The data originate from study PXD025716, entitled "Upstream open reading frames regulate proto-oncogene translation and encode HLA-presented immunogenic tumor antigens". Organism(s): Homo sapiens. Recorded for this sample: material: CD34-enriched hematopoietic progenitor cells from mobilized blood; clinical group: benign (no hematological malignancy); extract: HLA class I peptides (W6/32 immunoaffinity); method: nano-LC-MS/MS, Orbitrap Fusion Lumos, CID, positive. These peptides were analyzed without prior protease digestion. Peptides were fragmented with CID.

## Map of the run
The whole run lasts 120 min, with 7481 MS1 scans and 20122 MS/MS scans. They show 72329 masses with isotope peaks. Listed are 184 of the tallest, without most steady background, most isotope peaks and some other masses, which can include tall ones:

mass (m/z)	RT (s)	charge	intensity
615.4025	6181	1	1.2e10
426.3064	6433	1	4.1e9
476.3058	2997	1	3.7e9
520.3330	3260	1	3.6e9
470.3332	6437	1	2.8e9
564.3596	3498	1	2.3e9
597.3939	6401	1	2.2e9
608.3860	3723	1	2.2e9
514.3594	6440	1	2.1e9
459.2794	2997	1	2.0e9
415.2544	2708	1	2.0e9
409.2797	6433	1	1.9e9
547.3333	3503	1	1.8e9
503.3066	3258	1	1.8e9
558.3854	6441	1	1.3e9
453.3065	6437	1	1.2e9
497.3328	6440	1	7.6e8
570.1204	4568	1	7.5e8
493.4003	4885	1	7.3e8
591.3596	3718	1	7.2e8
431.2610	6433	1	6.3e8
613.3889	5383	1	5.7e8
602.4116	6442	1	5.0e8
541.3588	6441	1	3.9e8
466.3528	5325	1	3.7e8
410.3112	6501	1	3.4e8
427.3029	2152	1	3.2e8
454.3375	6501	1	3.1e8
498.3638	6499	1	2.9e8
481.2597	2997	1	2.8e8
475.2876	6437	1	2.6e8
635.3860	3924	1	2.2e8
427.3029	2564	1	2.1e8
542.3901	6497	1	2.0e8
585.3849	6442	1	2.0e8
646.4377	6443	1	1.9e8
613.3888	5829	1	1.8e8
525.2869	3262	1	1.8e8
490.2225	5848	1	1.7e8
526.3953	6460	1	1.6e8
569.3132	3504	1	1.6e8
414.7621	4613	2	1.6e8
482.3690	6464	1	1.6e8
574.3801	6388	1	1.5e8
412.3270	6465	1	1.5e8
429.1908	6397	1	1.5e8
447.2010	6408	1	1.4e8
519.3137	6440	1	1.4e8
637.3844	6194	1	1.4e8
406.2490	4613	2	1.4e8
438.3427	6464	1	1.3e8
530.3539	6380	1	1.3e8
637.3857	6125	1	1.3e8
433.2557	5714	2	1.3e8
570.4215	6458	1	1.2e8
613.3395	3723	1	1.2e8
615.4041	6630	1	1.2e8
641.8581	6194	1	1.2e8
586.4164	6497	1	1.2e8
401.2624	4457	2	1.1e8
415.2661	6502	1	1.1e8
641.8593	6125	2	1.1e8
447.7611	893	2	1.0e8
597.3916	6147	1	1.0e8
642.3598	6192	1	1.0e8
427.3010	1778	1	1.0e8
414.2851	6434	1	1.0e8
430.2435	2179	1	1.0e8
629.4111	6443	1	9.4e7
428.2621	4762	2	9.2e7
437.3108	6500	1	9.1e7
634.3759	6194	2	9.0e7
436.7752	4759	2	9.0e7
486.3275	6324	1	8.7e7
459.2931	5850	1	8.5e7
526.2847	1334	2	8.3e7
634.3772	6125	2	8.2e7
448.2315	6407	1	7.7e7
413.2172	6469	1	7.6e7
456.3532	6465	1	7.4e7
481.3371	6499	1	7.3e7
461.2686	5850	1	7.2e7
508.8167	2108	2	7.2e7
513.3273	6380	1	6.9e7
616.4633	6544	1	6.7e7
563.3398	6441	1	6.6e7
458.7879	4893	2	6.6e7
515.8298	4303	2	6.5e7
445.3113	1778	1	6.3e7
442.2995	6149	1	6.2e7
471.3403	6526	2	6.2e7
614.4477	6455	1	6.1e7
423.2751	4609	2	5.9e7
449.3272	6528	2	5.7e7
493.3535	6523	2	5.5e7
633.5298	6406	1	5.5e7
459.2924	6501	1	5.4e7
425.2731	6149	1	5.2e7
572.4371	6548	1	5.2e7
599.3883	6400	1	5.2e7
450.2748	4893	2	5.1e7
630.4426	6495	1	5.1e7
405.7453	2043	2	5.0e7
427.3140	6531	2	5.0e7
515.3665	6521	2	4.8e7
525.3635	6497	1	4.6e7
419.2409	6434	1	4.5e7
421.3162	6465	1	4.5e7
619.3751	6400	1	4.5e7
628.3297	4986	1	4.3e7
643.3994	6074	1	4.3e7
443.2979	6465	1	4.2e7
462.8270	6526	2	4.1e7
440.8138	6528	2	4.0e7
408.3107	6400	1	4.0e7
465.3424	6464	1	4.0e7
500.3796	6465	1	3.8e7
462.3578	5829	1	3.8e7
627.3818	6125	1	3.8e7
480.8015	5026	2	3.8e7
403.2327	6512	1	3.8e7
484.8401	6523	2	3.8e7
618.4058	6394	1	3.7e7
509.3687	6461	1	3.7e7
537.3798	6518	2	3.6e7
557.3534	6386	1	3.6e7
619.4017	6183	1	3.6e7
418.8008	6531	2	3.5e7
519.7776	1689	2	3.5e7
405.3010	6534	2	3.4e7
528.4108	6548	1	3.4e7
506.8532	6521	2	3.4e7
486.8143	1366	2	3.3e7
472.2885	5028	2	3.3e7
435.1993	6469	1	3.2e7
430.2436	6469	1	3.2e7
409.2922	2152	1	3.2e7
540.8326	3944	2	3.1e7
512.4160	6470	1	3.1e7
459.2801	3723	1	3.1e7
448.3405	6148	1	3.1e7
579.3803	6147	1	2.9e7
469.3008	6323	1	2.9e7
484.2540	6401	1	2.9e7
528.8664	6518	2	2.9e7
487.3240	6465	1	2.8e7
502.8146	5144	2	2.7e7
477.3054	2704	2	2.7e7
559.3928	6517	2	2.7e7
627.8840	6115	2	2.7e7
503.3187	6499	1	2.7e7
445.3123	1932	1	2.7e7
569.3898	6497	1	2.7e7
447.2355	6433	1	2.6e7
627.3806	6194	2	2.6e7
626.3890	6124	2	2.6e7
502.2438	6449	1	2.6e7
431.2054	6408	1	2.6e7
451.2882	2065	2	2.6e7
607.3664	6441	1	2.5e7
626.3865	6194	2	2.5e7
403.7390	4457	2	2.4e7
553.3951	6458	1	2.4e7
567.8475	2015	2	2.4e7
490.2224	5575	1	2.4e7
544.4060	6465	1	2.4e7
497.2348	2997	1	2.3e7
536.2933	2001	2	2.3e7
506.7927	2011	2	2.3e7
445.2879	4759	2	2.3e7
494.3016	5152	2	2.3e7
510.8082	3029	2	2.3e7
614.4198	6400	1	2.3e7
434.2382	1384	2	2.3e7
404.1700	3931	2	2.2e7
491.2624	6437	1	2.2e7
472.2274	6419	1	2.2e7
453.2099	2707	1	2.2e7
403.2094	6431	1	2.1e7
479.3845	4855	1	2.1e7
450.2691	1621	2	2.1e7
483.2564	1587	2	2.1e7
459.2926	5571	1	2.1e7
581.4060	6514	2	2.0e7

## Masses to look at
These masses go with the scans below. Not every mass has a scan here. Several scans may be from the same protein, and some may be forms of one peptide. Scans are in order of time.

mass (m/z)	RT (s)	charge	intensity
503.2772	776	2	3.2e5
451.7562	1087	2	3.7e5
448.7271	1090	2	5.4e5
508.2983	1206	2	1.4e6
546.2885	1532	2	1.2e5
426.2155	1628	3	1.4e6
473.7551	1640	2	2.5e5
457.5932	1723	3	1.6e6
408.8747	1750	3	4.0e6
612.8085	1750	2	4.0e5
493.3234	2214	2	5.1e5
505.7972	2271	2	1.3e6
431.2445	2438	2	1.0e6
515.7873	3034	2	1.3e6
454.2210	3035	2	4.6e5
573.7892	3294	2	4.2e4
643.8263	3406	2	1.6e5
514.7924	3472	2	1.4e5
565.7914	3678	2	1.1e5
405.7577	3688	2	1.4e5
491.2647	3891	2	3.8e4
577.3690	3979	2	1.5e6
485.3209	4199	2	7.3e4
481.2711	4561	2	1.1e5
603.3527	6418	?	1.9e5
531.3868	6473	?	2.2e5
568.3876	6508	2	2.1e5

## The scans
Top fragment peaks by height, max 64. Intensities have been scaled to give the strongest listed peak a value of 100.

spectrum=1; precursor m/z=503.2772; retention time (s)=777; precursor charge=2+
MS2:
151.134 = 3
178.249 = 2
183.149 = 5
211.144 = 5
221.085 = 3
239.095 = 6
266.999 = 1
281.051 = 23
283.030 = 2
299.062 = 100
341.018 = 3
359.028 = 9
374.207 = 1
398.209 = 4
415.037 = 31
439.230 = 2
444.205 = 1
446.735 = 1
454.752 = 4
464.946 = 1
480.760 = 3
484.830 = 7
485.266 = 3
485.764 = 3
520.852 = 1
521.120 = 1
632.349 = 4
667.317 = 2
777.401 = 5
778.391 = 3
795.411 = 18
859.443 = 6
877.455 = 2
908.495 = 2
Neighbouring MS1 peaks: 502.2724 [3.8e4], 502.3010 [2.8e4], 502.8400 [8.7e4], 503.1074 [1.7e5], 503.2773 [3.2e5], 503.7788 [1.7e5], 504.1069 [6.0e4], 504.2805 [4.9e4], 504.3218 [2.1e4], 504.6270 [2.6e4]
Peak labels:
632.35 y_6+
795.41 y_7+
398.21 y_7++
908.50 y_8+
454.75 y_8++
211.14 b_2+
374.21 b_3+
859.44 b_8+
777.40 y_7-H2O+
778.39 y_7-NH3+
183.15 a_2+
Putative peptide: PLYGRGSQK
Assignment confidence: 99%
Could also be: nothing close

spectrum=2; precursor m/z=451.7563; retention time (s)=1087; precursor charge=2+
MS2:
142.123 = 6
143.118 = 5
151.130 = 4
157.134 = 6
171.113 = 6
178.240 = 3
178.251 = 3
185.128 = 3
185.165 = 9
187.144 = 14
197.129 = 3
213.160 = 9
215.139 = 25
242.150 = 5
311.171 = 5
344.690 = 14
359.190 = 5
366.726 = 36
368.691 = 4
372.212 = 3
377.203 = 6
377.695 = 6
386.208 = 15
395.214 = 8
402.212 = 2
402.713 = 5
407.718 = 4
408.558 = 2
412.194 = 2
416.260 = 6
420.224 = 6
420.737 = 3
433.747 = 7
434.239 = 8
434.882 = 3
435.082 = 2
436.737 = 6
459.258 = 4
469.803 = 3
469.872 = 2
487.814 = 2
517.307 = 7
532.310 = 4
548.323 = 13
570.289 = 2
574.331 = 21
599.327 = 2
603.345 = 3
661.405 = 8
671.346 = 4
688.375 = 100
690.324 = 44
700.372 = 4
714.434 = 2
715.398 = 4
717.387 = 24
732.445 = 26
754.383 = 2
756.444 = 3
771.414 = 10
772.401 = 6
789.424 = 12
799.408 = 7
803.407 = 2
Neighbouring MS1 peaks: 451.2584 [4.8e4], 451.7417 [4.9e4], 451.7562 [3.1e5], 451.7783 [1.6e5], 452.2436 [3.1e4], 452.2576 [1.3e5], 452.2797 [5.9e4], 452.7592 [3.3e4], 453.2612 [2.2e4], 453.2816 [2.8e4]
Peak labels:
517.31 y_5+
574.33 y_6+
688.38 y_7+
344.69 y_7++
789.42 y_8+
395.21 y_8++
215.14 b_2+
386.21 b_4+
599.33 b_6+
700.37 b_7+
771.41 b_8+
185.13 y_2-H2O+
671.35 y_7-NH3+
772.40 y_8-NH3+
197.13 b_2-H2O+
311.17 b_3-H2O+
754.38 b_8-NH3+
377.20 b_8-H2O++
377.70 b_8-NH3++
187.14 a_2+
Putative peptide: ITNGGRTAL
Assignment confidence: 90%
Could also be: LTNTNRAL (prob. 10%)
Another sequence also explains some of the peaks.

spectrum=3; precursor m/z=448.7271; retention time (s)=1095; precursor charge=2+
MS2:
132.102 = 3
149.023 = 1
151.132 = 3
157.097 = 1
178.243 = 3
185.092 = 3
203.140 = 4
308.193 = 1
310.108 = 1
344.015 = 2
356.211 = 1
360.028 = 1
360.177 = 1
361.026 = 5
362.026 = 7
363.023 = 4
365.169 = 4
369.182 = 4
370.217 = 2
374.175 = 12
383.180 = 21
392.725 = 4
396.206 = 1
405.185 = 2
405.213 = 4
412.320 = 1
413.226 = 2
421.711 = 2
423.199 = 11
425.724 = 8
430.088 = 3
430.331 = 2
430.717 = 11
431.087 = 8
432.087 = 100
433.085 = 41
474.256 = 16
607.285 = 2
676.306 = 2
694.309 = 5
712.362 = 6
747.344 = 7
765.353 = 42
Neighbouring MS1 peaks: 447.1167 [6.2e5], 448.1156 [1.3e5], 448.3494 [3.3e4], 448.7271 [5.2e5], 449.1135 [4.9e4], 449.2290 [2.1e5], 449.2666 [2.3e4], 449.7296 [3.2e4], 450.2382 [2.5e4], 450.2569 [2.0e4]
Peak labels:
132.10 y_1+
203.14 y_2+
474.26 y_5+
712.36 y_7+
405.21 y_8++
185.09 b_2+
423.20 b_4+
607.29 b_6+
765.35 b_8+
383.18 b_8++
396.21 y_8-H2O++
405.19 b_4-H2O+
676.31 b_7-H2O+
747.34 b_8-H2O+
374.18 b_8-H2O++
157.10 a_2+
Putative peptide: SPTHPSSAL
Assignment confidence: 99%
Could also be: nothing close

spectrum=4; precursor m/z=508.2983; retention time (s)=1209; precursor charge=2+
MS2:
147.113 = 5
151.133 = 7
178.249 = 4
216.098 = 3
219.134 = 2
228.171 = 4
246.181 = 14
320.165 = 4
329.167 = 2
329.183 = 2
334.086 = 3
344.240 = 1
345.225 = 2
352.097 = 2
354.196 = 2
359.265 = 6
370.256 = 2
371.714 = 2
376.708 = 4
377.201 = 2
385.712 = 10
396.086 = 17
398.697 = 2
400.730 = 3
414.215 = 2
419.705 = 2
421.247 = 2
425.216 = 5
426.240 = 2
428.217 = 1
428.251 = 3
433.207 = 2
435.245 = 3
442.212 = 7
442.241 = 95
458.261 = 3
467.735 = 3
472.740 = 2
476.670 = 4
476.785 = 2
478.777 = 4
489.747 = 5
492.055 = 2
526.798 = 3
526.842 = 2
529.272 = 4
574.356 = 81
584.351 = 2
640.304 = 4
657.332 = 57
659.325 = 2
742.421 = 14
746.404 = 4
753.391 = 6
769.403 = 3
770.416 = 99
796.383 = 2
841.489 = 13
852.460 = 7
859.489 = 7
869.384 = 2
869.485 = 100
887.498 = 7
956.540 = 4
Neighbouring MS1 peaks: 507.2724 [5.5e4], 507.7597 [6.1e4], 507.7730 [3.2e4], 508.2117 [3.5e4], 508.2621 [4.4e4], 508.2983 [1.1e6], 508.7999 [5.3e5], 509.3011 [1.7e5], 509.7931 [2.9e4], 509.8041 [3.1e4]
Peak labels:
147.11 y_1+
246.18 y_2+
359.27 y_3+
574.36 y_5+
746.40 y_7+
859.49 y_8+
442.24 b_4+
529.27 b_5+
657.33 b_6+
329.17 b_6++
770.42 b_7+
385.71 b_7++
869.49 b_8+
435.25 b_8++
228.17 y_2-H2O+
421.25 y_8-H2O++
425.22 b_4-NH3+
640.30 b_6-NH3+
320.17 b_6-H2O++
753.39 b_7-NH3+
376.71 b_7-H2O++
377.20 b_7-NH3++
852.46 b_8-NH3+
426.24 b_8-H2O++
742.42 a_7+
841.49 a_8+
216.10 internal SQ
329.18 internal SQL
428.25 internal SQLV
Putative peptide: RLGDSQLVK
Assignment confidence: 99%
Could also be: nothing close

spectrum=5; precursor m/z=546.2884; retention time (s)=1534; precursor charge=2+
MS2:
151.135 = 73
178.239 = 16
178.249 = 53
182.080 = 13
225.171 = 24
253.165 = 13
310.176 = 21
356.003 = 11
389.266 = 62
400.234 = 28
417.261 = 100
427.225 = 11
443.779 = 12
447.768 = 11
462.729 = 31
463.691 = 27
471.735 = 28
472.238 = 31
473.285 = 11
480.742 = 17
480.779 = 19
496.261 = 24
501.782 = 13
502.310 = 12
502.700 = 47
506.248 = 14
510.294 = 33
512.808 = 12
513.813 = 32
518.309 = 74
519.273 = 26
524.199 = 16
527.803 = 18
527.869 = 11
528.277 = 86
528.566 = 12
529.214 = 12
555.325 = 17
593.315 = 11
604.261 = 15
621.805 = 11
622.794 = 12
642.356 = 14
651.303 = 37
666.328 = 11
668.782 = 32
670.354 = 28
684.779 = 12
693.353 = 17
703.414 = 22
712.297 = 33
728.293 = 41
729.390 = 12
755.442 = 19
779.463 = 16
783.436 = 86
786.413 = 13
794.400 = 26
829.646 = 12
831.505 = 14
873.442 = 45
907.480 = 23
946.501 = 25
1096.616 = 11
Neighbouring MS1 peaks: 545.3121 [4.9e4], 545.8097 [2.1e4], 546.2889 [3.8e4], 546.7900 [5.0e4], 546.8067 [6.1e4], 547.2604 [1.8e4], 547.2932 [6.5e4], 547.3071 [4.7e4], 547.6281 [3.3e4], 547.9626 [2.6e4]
Peak labels:
693.35 y_7+
794.40 y_8+
907.48 y_9+
555.33 b_5+
642.36 b_6+
729.39 b_7+
786.41 b_8+
873.44 b_9+
480.74 b_10++
471.74 b_10-H2O++
472.24 b_10-H2O++ isotope
Putative peptide: SPLTRSSGSSL
Assignment confidence: 90%
Could also be: nothing close

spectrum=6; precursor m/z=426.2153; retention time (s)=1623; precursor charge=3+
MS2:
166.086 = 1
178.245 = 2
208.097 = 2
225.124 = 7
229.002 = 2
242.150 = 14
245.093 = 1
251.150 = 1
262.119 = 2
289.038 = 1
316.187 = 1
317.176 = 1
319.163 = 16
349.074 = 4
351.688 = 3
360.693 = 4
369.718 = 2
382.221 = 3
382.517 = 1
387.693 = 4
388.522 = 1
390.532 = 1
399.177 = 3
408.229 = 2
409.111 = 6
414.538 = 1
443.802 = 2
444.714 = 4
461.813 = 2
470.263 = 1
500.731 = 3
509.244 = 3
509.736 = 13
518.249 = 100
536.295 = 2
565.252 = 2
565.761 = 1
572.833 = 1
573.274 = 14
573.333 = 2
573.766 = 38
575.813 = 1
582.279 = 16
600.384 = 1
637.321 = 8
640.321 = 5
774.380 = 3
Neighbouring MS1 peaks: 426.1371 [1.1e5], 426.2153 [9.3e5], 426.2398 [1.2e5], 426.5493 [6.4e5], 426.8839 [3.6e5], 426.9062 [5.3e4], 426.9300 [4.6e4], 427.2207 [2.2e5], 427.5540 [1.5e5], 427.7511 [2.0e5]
Peak labels:
637.32 y_5+
319.16 y_5++
774.38 y_6+
387.69 y_6++
444.71 y_7++
518.25 y_8++
582.28 y_9++
388.52 y_9+++
242.15 b_2+
640.32 b_5+
509.24 y_8-H2O++
509.74 y_8-NH3++
573.27 y_9-H2O++
573.77 y_9-NH3++
225.12 b_2-NH3+
262.12 internal FN
399.18 internal FNH
Putative peptide: IQFNHPYTEK
Assignment confidence: 99%
Could also be: nothing close

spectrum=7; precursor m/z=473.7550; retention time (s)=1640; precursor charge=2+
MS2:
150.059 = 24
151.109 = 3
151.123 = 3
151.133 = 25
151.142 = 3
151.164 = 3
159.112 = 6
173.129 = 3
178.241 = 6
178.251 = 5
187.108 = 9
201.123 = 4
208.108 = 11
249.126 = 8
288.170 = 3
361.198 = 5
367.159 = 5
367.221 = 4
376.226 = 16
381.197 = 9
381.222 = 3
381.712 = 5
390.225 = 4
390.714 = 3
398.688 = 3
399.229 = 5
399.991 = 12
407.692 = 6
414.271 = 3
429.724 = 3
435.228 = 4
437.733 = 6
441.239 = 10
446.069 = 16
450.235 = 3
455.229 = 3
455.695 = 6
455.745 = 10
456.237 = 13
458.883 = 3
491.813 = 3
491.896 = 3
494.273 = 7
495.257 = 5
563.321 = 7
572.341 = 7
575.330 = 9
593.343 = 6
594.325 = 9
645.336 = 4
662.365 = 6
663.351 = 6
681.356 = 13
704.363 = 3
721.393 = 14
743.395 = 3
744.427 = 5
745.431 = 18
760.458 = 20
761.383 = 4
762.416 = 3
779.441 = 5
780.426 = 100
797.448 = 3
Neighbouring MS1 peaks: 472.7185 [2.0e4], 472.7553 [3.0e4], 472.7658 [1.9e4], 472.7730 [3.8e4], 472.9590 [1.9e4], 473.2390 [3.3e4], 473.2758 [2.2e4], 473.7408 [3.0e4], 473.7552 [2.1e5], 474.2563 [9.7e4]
Peak labels:
150.06 y_1+
249.13 y_2+
435.23 y_4+
563.32 y_5+
721.39 y_7+
361.20 y_7++
797.45 b_8+
399.23 b_8++
704.36 y_7-NH3+
208.11 b_2-H2O+
367.16 b_4-NH3+
494.27 b_5-H2O+
495.26 b_5-NH3+
593.34 b_6-H2O+
594.33 b_6-NH3+
681.36 b_7-NH3+
779.44 b_8-H2O+
780.43 b_8-NH3+
390.23 b_8-H2O++
390.71 b_8-NH3++
159.11 internal VS-CO
187.11 internal VS
414.27 internal KVSV
Putative peptide: QPSAKVSVM
Assignment confidence: 98%
Could also be: nothing close

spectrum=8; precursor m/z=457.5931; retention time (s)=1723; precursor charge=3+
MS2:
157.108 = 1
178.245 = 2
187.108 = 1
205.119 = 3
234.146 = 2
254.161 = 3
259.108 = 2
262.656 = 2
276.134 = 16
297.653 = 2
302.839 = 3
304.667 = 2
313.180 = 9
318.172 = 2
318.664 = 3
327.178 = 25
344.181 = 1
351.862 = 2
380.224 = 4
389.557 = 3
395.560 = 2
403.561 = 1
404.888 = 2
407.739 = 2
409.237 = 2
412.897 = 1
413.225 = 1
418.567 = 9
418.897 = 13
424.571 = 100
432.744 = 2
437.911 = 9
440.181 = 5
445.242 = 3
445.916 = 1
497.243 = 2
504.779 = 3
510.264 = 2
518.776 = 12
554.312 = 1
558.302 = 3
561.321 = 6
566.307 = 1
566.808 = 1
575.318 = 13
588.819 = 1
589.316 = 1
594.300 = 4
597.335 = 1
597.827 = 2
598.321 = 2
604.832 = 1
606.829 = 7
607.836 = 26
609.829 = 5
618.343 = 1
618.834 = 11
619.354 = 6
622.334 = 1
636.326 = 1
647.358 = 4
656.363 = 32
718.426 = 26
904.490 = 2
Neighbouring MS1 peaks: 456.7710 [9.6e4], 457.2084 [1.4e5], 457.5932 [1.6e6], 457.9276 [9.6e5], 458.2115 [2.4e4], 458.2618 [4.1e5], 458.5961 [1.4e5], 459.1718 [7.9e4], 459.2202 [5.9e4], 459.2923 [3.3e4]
Peak labels:
205.12 y_2+
718.43 y_6+
904.49 y_8+
607.84 y_11++
254.16 b_2+
234.15 b_4++
262.66 b_5++
327.18 b_6++
187.11 y_2-H2O+
636.33 b_6-NH3+
318.17 b_6-H2O++
318.66 b_6-NH3++
445.24 b_8-NH3++
518.78 b_9-NH3++
575.32 b_10-NH3++
618.34 b_11-H2O++
618.83 b_11-NH3++
594.30 internal PGRGEP
Putative peptide: RPGRGEPRFISV
Assignment confidence: 98%
Could also be: nothing close

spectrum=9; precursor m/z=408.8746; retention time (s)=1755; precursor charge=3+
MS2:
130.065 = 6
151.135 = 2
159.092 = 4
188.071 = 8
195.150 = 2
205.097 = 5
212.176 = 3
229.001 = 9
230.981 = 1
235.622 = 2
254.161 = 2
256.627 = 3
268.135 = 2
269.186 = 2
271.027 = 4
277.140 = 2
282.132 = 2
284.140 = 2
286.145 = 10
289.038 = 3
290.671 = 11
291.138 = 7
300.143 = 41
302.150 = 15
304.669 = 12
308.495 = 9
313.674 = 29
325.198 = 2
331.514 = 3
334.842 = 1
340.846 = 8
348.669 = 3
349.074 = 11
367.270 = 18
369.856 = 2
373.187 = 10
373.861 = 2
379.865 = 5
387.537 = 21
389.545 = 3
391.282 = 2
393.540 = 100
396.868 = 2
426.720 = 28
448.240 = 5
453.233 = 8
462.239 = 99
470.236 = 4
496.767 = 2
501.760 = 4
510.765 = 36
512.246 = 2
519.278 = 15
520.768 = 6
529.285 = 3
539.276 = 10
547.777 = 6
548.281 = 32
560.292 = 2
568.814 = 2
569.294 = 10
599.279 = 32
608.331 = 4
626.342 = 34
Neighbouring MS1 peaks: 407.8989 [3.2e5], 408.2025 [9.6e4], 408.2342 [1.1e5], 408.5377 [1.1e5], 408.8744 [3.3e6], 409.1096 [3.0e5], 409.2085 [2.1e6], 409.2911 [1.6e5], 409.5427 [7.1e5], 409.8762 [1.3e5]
Peak labels:
205.10 y_1+
302.15 y_2+
373.19 y_3+
529.29 y_4+
626.34 y_5+
313.67 y_5++
520.77 y_8++
569.29 y_9++
379.87 y_9+++
470.24 b_4+
235.62 b_4++
599.28 b_5+
300.14 b_5++
348.67 b_6++
426.72 b_7++
462.24 b_8++
510.77 b_9++
284.14 y_2-H2O+
560.29 y_9-H2O++
291.14 b_5-H2O++
453.23 b_8-H2O++
501.76 b_9-H2O++
254.16 internal PR
325.20 internal PRA
512.25 internal PREE
159.09 imm. W
Putative peptide: SPREEPRAPW
Assignment confidence: 99%
Could also be: nothing close

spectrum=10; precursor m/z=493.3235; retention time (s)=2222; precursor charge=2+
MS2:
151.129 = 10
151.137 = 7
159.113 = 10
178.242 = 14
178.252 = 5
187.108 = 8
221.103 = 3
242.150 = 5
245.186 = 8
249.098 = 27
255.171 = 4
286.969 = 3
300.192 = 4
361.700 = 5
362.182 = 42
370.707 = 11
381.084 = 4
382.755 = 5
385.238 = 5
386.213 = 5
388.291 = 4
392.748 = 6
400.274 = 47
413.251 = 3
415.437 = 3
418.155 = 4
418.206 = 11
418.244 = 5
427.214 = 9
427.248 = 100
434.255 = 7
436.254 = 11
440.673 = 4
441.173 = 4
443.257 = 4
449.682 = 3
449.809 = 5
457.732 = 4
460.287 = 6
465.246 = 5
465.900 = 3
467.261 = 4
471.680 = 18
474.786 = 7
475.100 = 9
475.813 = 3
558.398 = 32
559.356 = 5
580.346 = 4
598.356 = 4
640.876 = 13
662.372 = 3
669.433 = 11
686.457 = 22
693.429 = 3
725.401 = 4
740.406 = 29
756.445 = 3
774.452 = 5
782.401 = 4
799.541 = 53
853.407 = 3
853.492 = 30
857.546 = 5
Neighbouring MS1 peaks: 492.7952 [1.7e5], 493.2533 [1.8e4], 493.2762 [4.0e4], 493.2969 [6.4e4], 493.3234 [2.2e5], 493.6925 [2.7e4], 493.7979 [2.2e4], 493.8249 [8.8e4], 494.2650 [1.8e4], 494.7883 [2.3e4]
Peak labels:
388.29 y_3+
558.40 y_5+
686.46 y_6+
799.54 y_7+
400.27 y_7++
449.81 y_8++
187.11 b_2+
300.19 b_3+
598.36 b_6+
669.43 y_6-NH3+
467.26 b_5-H2O+
580.35 b_6-H2O+
693.43 b_7-H2O+
159.11 a_2+
Putative peptide: SVLQGLLKK
Assignment confidence: 99%
Could also be: nothing close

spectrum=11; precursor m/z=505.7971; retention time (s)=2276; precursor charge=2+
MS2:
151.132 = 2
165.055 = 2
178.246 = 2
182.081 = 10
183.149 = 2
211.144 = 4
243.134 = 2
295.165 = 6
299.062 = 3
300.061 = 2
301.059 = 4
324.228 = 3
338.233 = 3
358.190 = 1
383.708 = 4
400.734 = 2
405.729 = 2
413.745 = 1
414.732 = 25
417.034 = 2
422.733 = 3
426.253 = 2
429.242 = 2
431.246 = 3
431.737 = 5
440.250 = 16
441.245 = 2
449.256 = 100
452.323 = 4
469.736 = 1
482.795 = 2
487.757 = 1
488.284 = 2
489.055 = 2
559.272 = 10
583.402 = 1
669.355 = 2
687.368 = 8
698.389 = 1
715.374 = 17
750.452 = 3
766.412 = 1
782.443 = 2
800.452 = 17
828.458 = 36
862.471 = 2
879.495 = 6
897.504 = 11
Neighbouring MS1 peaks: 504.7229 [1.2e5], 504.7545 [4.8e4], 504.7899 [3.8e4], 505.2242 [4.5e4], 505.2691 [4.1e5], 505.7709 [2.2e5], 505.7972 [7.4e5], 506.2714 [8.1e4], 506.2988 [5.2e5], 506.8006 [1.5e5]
Peak labels:
559.27 y_5+
687.37 y_6+
800.45 y_7+
400.73 y_7++
897.50 y_8+
449.26 y_8++
211.14 b_2+
324.23 b_3+
452.32 b_4+
750.45 b_7+
879.50 b_8+
440.25 b_8++
243.13 y_2-H2O+
669.36 y_6-H2O+
782.44 y_7-H2O+
862.47 b_8-NH3+
431.25 b_8-H2O++
431.74 b_8-NH3++
183.15 a_2+
Putative peptide: IPLKPSNEL
Assignment confidence: 99%
Could also be: nothing close

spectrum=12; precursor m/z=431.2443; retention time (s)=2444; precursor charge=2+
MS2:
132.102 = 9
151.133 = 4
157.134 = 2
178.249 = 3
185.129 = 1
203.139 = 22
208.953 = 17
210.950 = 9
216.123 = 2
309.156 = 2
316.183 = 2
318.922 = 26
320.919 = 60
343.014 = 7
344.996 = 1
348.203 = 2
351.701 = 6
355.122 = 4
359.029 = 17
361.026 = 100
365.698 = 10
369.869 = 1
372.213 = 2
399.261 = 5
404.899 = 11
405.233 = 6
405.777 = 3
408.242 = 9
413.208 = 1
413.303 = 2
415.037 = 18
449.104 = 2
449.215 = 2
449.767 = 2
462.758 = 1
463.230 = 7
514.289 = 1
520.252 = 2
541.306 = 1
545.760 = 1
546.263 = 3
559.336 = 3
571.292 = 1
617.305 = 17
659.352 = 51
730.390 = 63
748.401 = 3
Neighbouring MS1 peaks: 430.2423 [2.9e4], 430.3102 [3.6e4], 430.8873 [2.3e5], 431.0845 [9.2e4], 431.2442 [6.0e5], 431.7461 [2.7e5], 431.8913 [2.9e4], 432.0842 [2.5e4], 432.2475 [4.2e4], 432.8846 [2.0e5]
Peak labels:
132.10 y_1+
203.14 y_2+
399.26 y_4+
514.29 y_5+
748.40 y_7+
348.20 b_3+
463.23 b_4+
659.35 b_6+
730.39 b_7+
365.70 b_7++
185.13 y_2-H2O+
449.22 internal HDPV
617.31 internal PHDPVA
Putative peptide: IPHDPVAL
Assignment confidence: 99%
Could also be: nothing close

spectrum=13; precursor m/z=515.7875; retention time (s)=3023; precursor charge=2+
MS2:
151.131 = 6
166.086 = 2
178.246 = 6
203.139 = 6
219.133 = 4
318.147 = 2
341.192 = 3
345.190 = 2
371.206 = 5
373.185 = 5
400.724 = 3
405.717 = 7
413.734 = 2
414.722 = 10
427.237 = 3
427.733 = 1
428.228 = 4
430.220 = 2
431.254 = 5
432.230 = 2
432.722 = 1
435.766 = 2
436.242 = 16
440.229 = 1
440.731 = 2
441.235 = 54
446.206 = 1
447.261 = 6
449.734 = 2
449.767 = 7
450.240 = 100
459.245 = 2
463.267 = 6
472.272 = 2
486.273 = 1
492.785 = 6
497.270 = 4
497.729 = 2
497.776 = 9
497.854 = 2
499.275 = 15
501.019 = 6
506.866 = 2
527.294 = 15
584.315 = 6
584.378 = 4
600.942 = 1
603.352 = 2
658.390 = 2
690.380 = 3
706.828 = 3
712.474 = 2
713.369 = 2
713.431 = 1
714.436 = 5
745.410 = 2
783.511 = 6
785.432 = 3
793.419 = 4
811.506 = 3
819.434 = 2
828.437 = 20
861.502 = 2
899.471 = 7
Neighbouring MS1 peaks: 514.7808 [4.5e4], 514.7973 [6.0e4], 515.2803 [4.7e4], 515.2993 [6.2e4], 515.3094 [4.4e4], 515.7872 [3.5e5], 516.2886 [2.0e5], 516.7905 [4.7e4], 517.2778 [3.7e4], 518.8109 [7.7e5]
Peak labels:
203.14 y_2+
447.26 y_4+
603.35 y_6+
690.38 y_7+
472.27 y_9++
341.19 b_3+
428.23 b_4+
527.29 b_5+
584.32 b_6+
828.44 b_8+
414.72 b_8++
899.47 b_9+
450.24 b_9++
463.27 y_9-H2O++
405.72 b_8-H2O++
441.24 b_9-H2O++
373.19 internal GPFA
Putative peptide: SPRSVGPFAL
Assignment confidence: 99%
Could also be: nothing close
Probably co-isolated: VM[Oxidation]APRTLLL [z=2] - b_3+ 318.15, y_6+ 712.47, y_7+ 783.51, b_7+ 785.43

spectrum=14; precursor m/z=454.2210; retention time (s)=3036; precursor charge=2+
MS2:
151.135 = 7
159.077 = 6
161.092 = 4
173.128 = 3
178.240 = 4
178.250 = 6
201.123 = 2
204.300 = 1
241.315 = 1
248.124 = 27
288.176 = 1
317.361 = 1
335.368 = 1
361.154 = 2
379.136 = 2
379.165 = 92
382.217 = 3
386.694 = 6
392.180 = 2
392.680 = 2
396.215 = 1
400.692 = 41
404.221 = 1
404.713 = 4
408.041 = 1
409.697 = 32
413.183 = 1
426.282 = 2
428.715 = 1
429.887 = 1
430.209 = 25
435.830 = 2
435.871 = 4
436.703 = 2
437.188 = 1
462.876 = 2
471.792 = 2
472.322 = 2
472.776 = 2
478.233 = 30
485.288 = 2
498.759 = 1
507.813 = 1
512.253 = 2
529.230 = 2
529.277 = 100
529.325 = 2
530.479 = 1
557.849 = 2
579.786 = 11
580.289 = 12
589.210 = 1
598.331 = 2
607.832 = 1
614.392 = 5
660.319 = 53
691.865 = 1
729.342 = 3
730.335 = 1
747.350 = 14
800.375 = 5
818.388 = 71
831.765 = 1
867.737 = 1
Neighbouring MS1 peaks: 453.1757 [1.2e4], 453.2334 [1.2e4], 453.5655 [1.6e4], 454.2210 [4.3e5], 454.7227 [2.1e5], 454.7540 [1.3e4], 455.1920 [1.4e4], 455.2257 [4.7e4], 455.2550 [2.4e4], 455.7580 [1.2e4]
Peak labels:
161.09 y_2+
248.12 y_3+
379.17 y_4+
478.23 y_5+
430.21 b_4+
529.28 b_5+
660.32 b_6+
747.35 b_7+
818.39 b_8+
361.15 y_4-H2O+
413.18 b_4-NH3+
512.25 b_5-NH3+
729.34 b_7-H2O+
800.38 b_8-H2O+
159.08 internal SA
Putative peptide: APNFVMSAA
Assignment confidence: 99%
Could also be: nothing close

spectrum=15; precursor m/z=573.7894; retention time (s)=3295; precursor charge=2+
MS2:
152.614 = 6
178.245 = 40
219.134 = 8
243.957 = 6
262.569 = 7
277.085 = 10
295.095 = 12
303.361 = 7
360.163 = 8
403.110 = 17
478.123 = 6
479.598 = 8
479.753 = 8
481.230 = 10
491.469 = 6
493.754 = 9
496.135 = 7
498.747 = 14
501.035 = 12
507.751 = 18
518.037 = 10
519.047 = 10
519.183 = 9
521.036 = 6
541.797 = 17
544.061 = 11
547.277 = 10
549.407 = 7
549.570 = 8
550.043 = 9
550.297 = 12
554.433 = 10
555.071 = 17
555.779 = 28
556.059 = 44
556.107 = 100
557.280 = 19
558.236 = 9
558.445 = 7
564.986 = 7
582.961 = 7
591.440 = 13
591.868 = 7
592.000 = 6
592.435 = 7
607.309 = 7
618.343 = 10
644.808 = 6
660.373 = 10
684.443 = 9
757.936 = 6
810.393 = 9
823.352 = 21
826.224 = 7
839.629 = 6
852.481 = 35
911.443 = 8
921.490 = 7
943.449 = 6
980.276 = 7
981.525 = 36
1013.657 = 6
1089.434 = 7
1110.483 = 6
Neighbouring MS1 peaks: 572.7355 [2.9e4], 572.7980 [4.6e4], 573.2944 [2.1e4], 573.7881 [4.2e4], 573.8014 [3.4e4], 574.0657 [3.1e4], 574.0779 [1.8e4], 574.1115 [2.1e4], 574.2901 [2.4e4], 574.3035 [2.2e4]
Peak labels:
295.10 y_2+
823.35 y_8+
852.48 b_9+
981.53 b_10+
277.09 y_2-H2O+
Putative peptide: IPIPSTGSVEM[Oxidation]
Assignment confidence: 90%
Could also be: nothing close

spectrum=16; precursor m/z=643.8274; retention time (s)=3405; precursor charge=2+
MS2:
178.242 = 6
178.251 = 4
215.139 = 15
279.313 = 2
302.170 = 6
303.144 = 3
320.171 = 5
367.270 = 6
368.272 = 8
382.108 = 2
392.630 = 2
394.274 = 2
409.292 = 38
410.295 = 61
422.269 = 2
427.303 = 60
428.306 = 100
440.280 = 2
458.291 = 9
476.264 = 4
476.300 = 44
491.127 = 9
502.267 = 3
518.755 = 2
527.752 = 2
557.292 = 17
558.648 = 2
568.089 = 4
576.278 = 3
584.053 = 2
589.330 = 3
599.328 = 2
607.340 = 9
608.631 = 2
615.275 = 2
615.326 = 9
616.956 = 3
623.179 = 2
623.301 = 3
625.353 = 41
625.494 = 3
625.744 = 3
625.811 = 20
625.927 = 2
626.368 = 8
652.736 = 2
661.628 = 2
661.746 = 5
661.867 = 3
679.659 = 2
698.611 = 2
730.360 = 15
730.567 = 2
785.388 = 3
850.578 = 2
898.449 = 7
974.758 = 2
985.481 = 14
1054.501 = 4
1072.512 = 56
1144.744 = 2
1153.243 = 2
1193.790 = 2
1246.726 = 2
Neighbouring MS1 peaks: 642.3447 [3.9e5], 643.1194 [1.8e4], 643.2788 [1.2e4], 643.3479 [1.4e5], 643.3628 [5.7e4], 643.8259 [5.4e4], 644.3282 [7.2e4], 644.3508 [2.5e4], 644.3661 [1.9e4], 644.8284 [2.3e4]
Peak labels:
215.14 y_2+
302.17 y_3+
557.29 y_6+
785.39 y_8+
502.27 b_4+
730.36 b_6+
898.45 b_8+
985.48 b_9+
1072.51 b_10+
1054.50 b_10-H2O+
Putative peptide: IPYQPMPASSPV
Assignment confidence: 99%
Could also be: nothing close

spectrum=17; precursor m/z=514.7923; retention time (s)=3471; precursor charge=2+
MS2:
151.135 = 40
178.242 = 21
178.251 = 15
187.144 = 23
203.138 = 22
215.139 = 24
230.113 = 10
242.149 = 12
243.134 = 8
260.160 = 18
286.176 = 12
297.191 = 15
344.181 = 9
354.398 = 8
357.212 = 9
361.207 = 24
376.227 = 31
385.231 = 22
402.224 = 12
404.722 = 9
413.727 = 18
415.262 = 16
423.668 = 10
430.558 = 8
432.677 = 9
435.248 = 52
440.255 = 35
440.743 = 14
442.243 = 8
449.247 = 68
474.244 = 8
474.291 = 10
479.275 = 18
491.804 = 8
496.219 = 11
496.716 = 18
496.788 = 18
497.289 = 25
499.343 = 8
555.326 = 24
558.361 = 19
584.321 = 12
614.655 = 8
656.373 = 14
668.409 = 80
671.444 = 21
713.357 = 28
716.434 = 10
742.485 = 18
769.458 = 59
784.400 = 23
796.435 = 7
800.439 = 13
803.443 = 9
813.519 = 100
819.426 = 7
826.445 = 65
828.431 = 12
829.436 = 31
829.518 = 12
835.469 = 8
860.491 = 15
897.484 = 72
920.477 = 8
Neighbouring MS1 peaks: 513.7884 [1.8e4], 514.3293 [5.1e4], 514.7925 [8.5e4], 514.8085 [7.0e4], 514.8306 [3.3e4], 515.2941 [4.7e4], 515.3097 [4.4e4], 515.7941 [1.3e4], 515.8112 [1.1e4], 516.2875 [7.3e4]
Peak labels:
203.14 y_2+
860.49 y_7+
479.28 y_8++
297.19 b_3+
584.32 b_5+
713.36 b_6+
826.45 b_7+
413.73 b_7++
897.48 b_8+
449.25 b_8++
404.72 b_7-H2O++
344.18 internal TEL
Putative peptide: APKWTELAL
Assignment confidence: 99%
Could also be: nothing close

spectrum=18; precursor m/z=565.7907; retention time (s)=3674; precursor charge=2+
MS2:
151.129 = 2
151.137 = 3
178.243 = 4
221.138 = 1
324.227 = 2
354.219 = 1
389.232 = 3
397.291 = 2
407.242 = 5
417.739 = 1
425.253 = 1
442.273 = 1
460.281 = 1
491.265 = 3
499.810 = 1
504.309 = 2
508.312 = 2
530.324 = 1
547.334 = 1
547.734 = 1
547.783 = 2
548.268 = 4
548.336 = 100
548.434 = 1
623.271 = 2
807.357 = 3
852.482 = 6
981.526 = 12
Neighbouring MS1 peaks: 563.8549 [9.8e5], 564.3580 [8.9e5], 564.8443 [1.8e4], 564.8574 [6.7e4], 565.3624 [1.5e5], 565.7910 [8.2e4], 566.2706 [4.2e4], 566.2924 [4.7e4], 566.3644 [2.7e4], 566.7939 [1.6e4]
Relative to scan 15, the neutral mass is about 16.00 Da lighter. Shared peaks include that scan's b_9+ and b_10+. Shifted by that mass: scan 15's y_8+ to 807.36.
Peak labels:
623.27 y_6+
807.36 y_8+
324.23 b_3+
508.31 b_5+
852.48 b_9+
981.53 b_10+
Putative peptide: IPIPSTGSVEM
Assignment confidence: 90%
Could also be: nothing close

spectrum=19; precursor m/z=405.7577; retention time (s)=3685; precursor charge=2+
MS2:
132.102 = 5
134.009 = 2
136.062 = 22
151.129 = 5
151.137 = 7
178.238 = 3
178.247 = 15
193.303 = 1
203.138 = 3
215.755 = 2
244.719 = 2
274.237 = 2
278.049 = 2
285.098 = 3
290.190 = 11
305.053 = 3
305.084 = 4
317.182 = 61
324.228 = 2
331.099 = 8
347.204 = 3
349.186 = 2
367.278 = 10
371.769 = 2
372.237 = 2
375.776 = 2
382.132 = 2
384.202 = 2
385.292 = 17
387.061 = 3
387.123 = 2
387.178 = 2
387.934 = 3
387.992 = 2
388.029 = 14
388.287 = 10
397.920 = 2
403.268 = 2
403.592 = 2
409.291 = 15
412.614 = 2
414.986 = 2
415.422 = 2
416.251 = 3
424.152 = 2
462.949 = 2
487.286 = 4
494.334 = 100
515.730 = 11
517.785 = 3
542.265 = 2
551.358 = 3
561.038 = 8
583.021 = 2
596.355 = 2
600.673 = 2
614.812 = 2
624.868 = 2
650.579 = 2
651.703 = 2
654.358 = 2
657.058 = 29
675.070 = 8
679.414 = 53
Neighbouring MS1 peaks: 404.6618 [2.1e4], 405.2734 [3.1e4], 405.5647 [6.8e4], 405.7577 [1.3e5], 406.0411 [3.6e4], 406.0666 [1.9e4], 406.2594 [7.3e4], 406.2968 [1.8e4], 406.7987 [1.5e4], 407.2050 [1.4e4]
Peak labels:
132.10 y_1+
203.14 y_2+
317.18 y_4+
416.25 y_5+
487.29 y_6+
324.23 b_3+
494.33 b_5+
551.36 b_6+
679.41 b_8+
Putative peptide: IPIAVGGAL
Assignment confidence: 98%
Could also be: nothing close

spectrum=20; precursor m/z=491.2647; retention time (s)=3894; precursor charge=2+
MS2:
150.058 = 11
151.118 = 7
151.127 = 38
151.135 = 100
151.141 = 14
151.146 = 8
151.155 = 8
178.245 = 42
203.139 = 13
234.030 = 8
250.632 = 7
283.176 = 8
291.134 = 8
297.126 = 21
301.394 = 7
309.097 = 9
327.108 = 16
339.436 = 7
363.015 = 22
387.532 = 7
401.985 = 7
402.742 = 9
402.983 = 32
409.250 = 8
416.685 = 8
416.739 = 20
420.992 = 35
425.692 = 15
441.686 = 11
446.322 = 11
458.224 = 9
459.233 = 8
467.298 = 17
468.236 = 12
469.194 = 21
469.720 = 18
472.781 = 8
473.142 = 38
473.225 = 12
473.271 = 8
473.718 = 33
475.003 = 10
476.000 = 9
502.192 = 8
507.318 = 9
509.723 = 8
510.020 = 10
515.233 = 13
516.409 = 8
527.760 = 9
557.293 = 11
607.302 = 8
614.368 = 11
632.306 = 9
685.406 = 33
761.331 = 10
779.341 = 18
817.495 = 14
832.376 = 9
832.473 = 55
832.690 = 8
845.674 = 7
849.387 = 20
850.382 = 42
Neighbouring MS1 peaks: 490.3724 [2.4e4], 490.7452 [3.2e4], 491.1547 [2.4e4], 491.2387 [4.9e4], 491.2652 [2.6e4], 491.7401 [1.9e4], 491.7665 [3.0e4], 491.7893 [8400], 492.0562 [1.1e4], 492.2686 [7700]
Peak labels:
150.06 y_1+
297.13 y_2+
515.23 y_4+
283.18 b_3+
467.30 b_5+
614.37 b_6+
685.41 b_7+
832.47 b_8+
416.74 b_8++
Putative peptide: GPKALFAFM
Assignment confidence: 99%
Could also be: nothing close

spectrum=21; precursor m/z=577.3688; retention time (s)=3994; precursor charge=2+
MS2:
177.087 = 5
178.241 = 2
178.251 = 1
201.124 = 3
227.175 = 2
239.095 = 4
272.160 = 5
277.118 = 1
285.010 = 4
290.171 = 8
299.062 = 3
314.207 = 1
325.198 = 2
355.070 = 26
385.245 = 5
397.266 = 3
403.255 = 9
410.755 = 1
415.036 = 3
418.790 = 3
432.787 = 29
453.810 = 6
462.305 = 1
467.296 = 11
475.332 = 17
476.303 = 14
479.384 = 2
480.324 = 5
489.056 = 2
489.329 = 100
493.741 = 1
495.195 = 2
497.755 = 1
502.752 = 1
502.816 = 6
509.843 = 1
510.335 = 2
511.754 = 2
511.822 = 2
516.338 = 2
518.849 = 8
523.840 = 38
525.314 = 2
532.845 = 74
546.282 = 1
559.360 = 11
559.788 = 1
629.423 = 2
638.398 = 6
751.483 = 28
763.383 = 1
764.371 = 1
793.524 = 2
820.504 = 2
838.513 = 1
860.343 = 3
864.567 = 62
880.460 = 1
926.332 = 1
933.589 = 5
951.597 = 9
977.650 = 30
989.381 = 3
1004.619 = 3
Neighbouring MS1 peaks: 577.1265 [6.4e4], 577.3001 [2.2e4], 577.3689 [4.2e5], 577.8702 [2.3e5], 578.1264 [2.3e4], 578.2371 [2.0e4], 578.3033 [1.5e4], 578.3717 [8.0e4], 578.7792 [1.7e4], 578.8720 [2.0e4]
Peak labels:
177.09 y_2+
290.17 y_3+
403.26 y_4+
516.34 y_5+
629.42 y_6+
325.20 b_3+
525.31 b_5+
638.40 b_6+
751.48 b_7+
864.57 b_8+
432.79 b_8++
977.65 b_9+
489.33 b_9++
532.85 b_10++
272.16 y_3-H2O+
385.25 y_4-H2O+
480.32 b_9-H2O++
523.84 b_10-H2O++
201.12 internal TV
227.18 internal LL
314.21 internal TVL
Putative peptide: APRTVLLLLSA
Assignment confidence: 99%
Could also be: nothing close

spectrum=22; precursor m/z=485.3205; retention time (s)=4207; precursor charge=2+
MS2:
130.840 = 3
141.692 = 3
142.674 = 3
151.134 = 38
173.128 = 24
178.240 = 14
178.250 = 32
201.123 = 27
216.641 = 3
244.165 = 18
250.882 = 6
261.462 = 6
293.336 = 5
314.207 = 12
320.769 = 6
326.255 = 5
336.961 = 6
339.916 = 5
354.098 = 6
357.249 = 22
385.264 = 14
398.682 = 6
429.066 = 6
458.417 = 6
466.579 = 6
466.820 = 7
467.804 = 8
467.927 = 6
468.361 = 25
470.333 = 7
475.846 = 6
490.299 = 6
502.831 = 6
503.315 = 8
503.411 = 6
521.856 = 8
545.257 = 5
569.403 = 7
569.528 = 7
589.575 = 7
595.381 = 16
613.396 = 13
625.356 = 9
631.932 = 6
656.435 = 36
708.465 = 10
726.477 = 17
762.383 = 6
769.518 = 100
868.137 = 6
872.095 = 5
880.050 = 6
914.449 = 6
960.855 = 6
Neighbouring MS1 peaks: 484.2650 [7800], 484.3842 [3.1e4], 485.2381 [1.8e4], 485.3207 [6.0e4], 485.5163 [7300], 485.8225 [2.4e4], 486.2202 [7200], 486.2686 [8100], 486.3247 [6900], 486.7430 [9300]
Peak labels:
244.17 y_2+
357.25 y_3+
470.33 y_4+
569.40 y_5+
656.44 y_6+
769.52 y_7+
385.26 y_7++
201.12 b_2+
314.21 b_3+
613.40 b_6+
726.48 b_7+
595.38 b_6-H2O+
708.47 b_7-H2O+
173.13 a_2+
Putative peptide: SLLSVLIPK
Assignment confidence: 50%
Could also be: SLLSVLLPK (prob. 50%)
Mass alone cannot separate the I and L versions.

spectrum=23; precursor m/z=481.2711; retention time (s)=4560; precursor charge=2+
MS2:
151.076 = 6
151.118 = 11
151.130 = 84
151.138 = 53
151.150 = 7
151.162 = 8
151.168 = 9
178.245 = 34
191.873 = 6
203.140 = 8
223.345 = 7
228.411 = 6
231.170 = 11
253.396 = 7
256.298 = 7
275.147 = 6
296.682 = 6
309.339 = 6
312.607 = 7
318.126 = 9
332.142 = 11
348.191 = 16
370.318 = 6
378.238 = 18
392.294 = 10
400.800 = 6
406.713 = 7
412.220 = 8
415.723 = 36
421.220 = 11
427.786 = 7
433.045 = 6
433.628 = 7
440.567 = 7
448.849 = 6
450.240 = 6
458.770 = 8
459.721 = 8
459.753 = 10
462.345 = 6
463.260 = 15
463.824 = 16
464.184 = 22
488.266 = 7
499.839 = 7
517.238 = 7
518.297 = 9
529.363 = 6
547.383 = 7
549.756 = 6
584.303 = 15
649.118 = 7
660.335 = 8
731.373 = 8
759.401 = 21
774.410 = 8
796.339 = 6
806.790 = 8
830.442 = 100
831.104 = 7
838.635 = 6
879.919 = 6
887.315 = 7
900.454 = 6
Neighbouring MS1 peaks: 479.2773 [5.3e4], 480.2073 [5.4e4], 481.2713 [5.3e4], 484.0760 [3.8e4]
Peak labels:
231.17 y_2+
378.24 y_3+
412.22 b_4+
584.30 b_6+
731.37 b_7+
830.44 b_8+
Putative peptide: SPNLATFVL
Assignment confidence: 95%
Could also be: nothing close

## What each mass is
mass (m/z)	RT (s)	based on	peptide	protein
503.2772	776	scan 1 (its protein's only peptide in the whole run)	PLYGRGSQK	RNF5 (rests on one peptide)
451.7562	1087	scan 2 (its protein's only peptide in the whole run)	ITNGGRTAL	NEURL4 (rests on one peptide)
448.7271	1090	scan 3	SPTHPSSAL	RBM10
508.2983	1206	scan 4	RLGDSQLVK	DDB1
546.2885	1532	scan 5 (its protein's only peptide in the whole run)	SPLTRSSGSSL	PHF20L1 (rests on one peptide)
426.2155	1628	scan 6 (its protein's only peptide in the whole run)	IQFNHPYTEK	KLHDC2 (rests on one peptide)
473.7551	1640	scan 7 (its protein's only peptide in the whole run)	QPSAKVSVM	CDK5RAP2 (rests on one peptide)
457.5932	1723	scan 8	RPGRGEPRFISV	HLA-B (or a close relative)
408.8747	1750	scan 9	SPREEPRAPW	HLA-B (or a close relative)
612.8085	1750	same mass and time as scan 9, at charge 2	SPREEPRAPW	HLA-B (or a close relative)
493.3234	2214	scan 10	SVLQGLLKK	ZMIZ1 (or a close relative)
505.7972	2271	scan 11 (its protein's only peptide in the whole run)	IPLKPSNEL	CKAP2 (rests on one peptide)
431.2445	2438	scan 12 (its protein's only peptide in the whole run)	IPHDPVAL	DEF6 (rests on one peptide)
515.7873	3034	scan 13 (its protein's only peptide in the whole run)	SPRSVGPFAL	TRAPPC9 (rests on one peptide)
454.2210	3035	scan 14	APNFVMSAA	ELANE
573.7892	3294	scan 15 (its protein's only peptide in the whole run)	IPIPSTGSVEM[Oxidation]	SPINT1 (rests on one peptide)
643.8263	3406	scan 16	IPYQPMPASSPV	PCBP1
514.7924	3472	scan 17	APKWTELAL	JAK3
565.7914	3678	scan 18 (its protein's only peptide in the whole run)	IPIPSTGSVEM	SPINT1 (rests on one peptide)
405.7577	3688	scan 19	IPIAVGGAL	LAMP1
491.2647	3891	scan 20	GPKALFAFM	NCKAP1L
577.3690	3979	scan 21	APRTVLLLLSA	HLA-B
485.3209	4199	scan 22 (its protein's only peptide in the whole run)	SLLSVLIPK (I or L uncertain)	ORMDL1 (or a close relative) (rests on one peptide)
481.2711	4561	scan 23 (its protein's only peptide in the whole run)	SPNLATFVL	ABCB10 (rests on one peptide)
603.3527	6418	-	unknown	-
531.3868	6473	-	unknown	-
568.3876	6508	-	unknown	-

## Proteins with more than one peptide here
- Scans 8, 9 and 21: 3 peptides of HLA class I histocompatibility antigen, B alpha chain (HLA-B, P01889). These scans cover residues 5-15, 38-49 and 66-75 of its 362 residues. 2 of the peptides could also come from a close relative.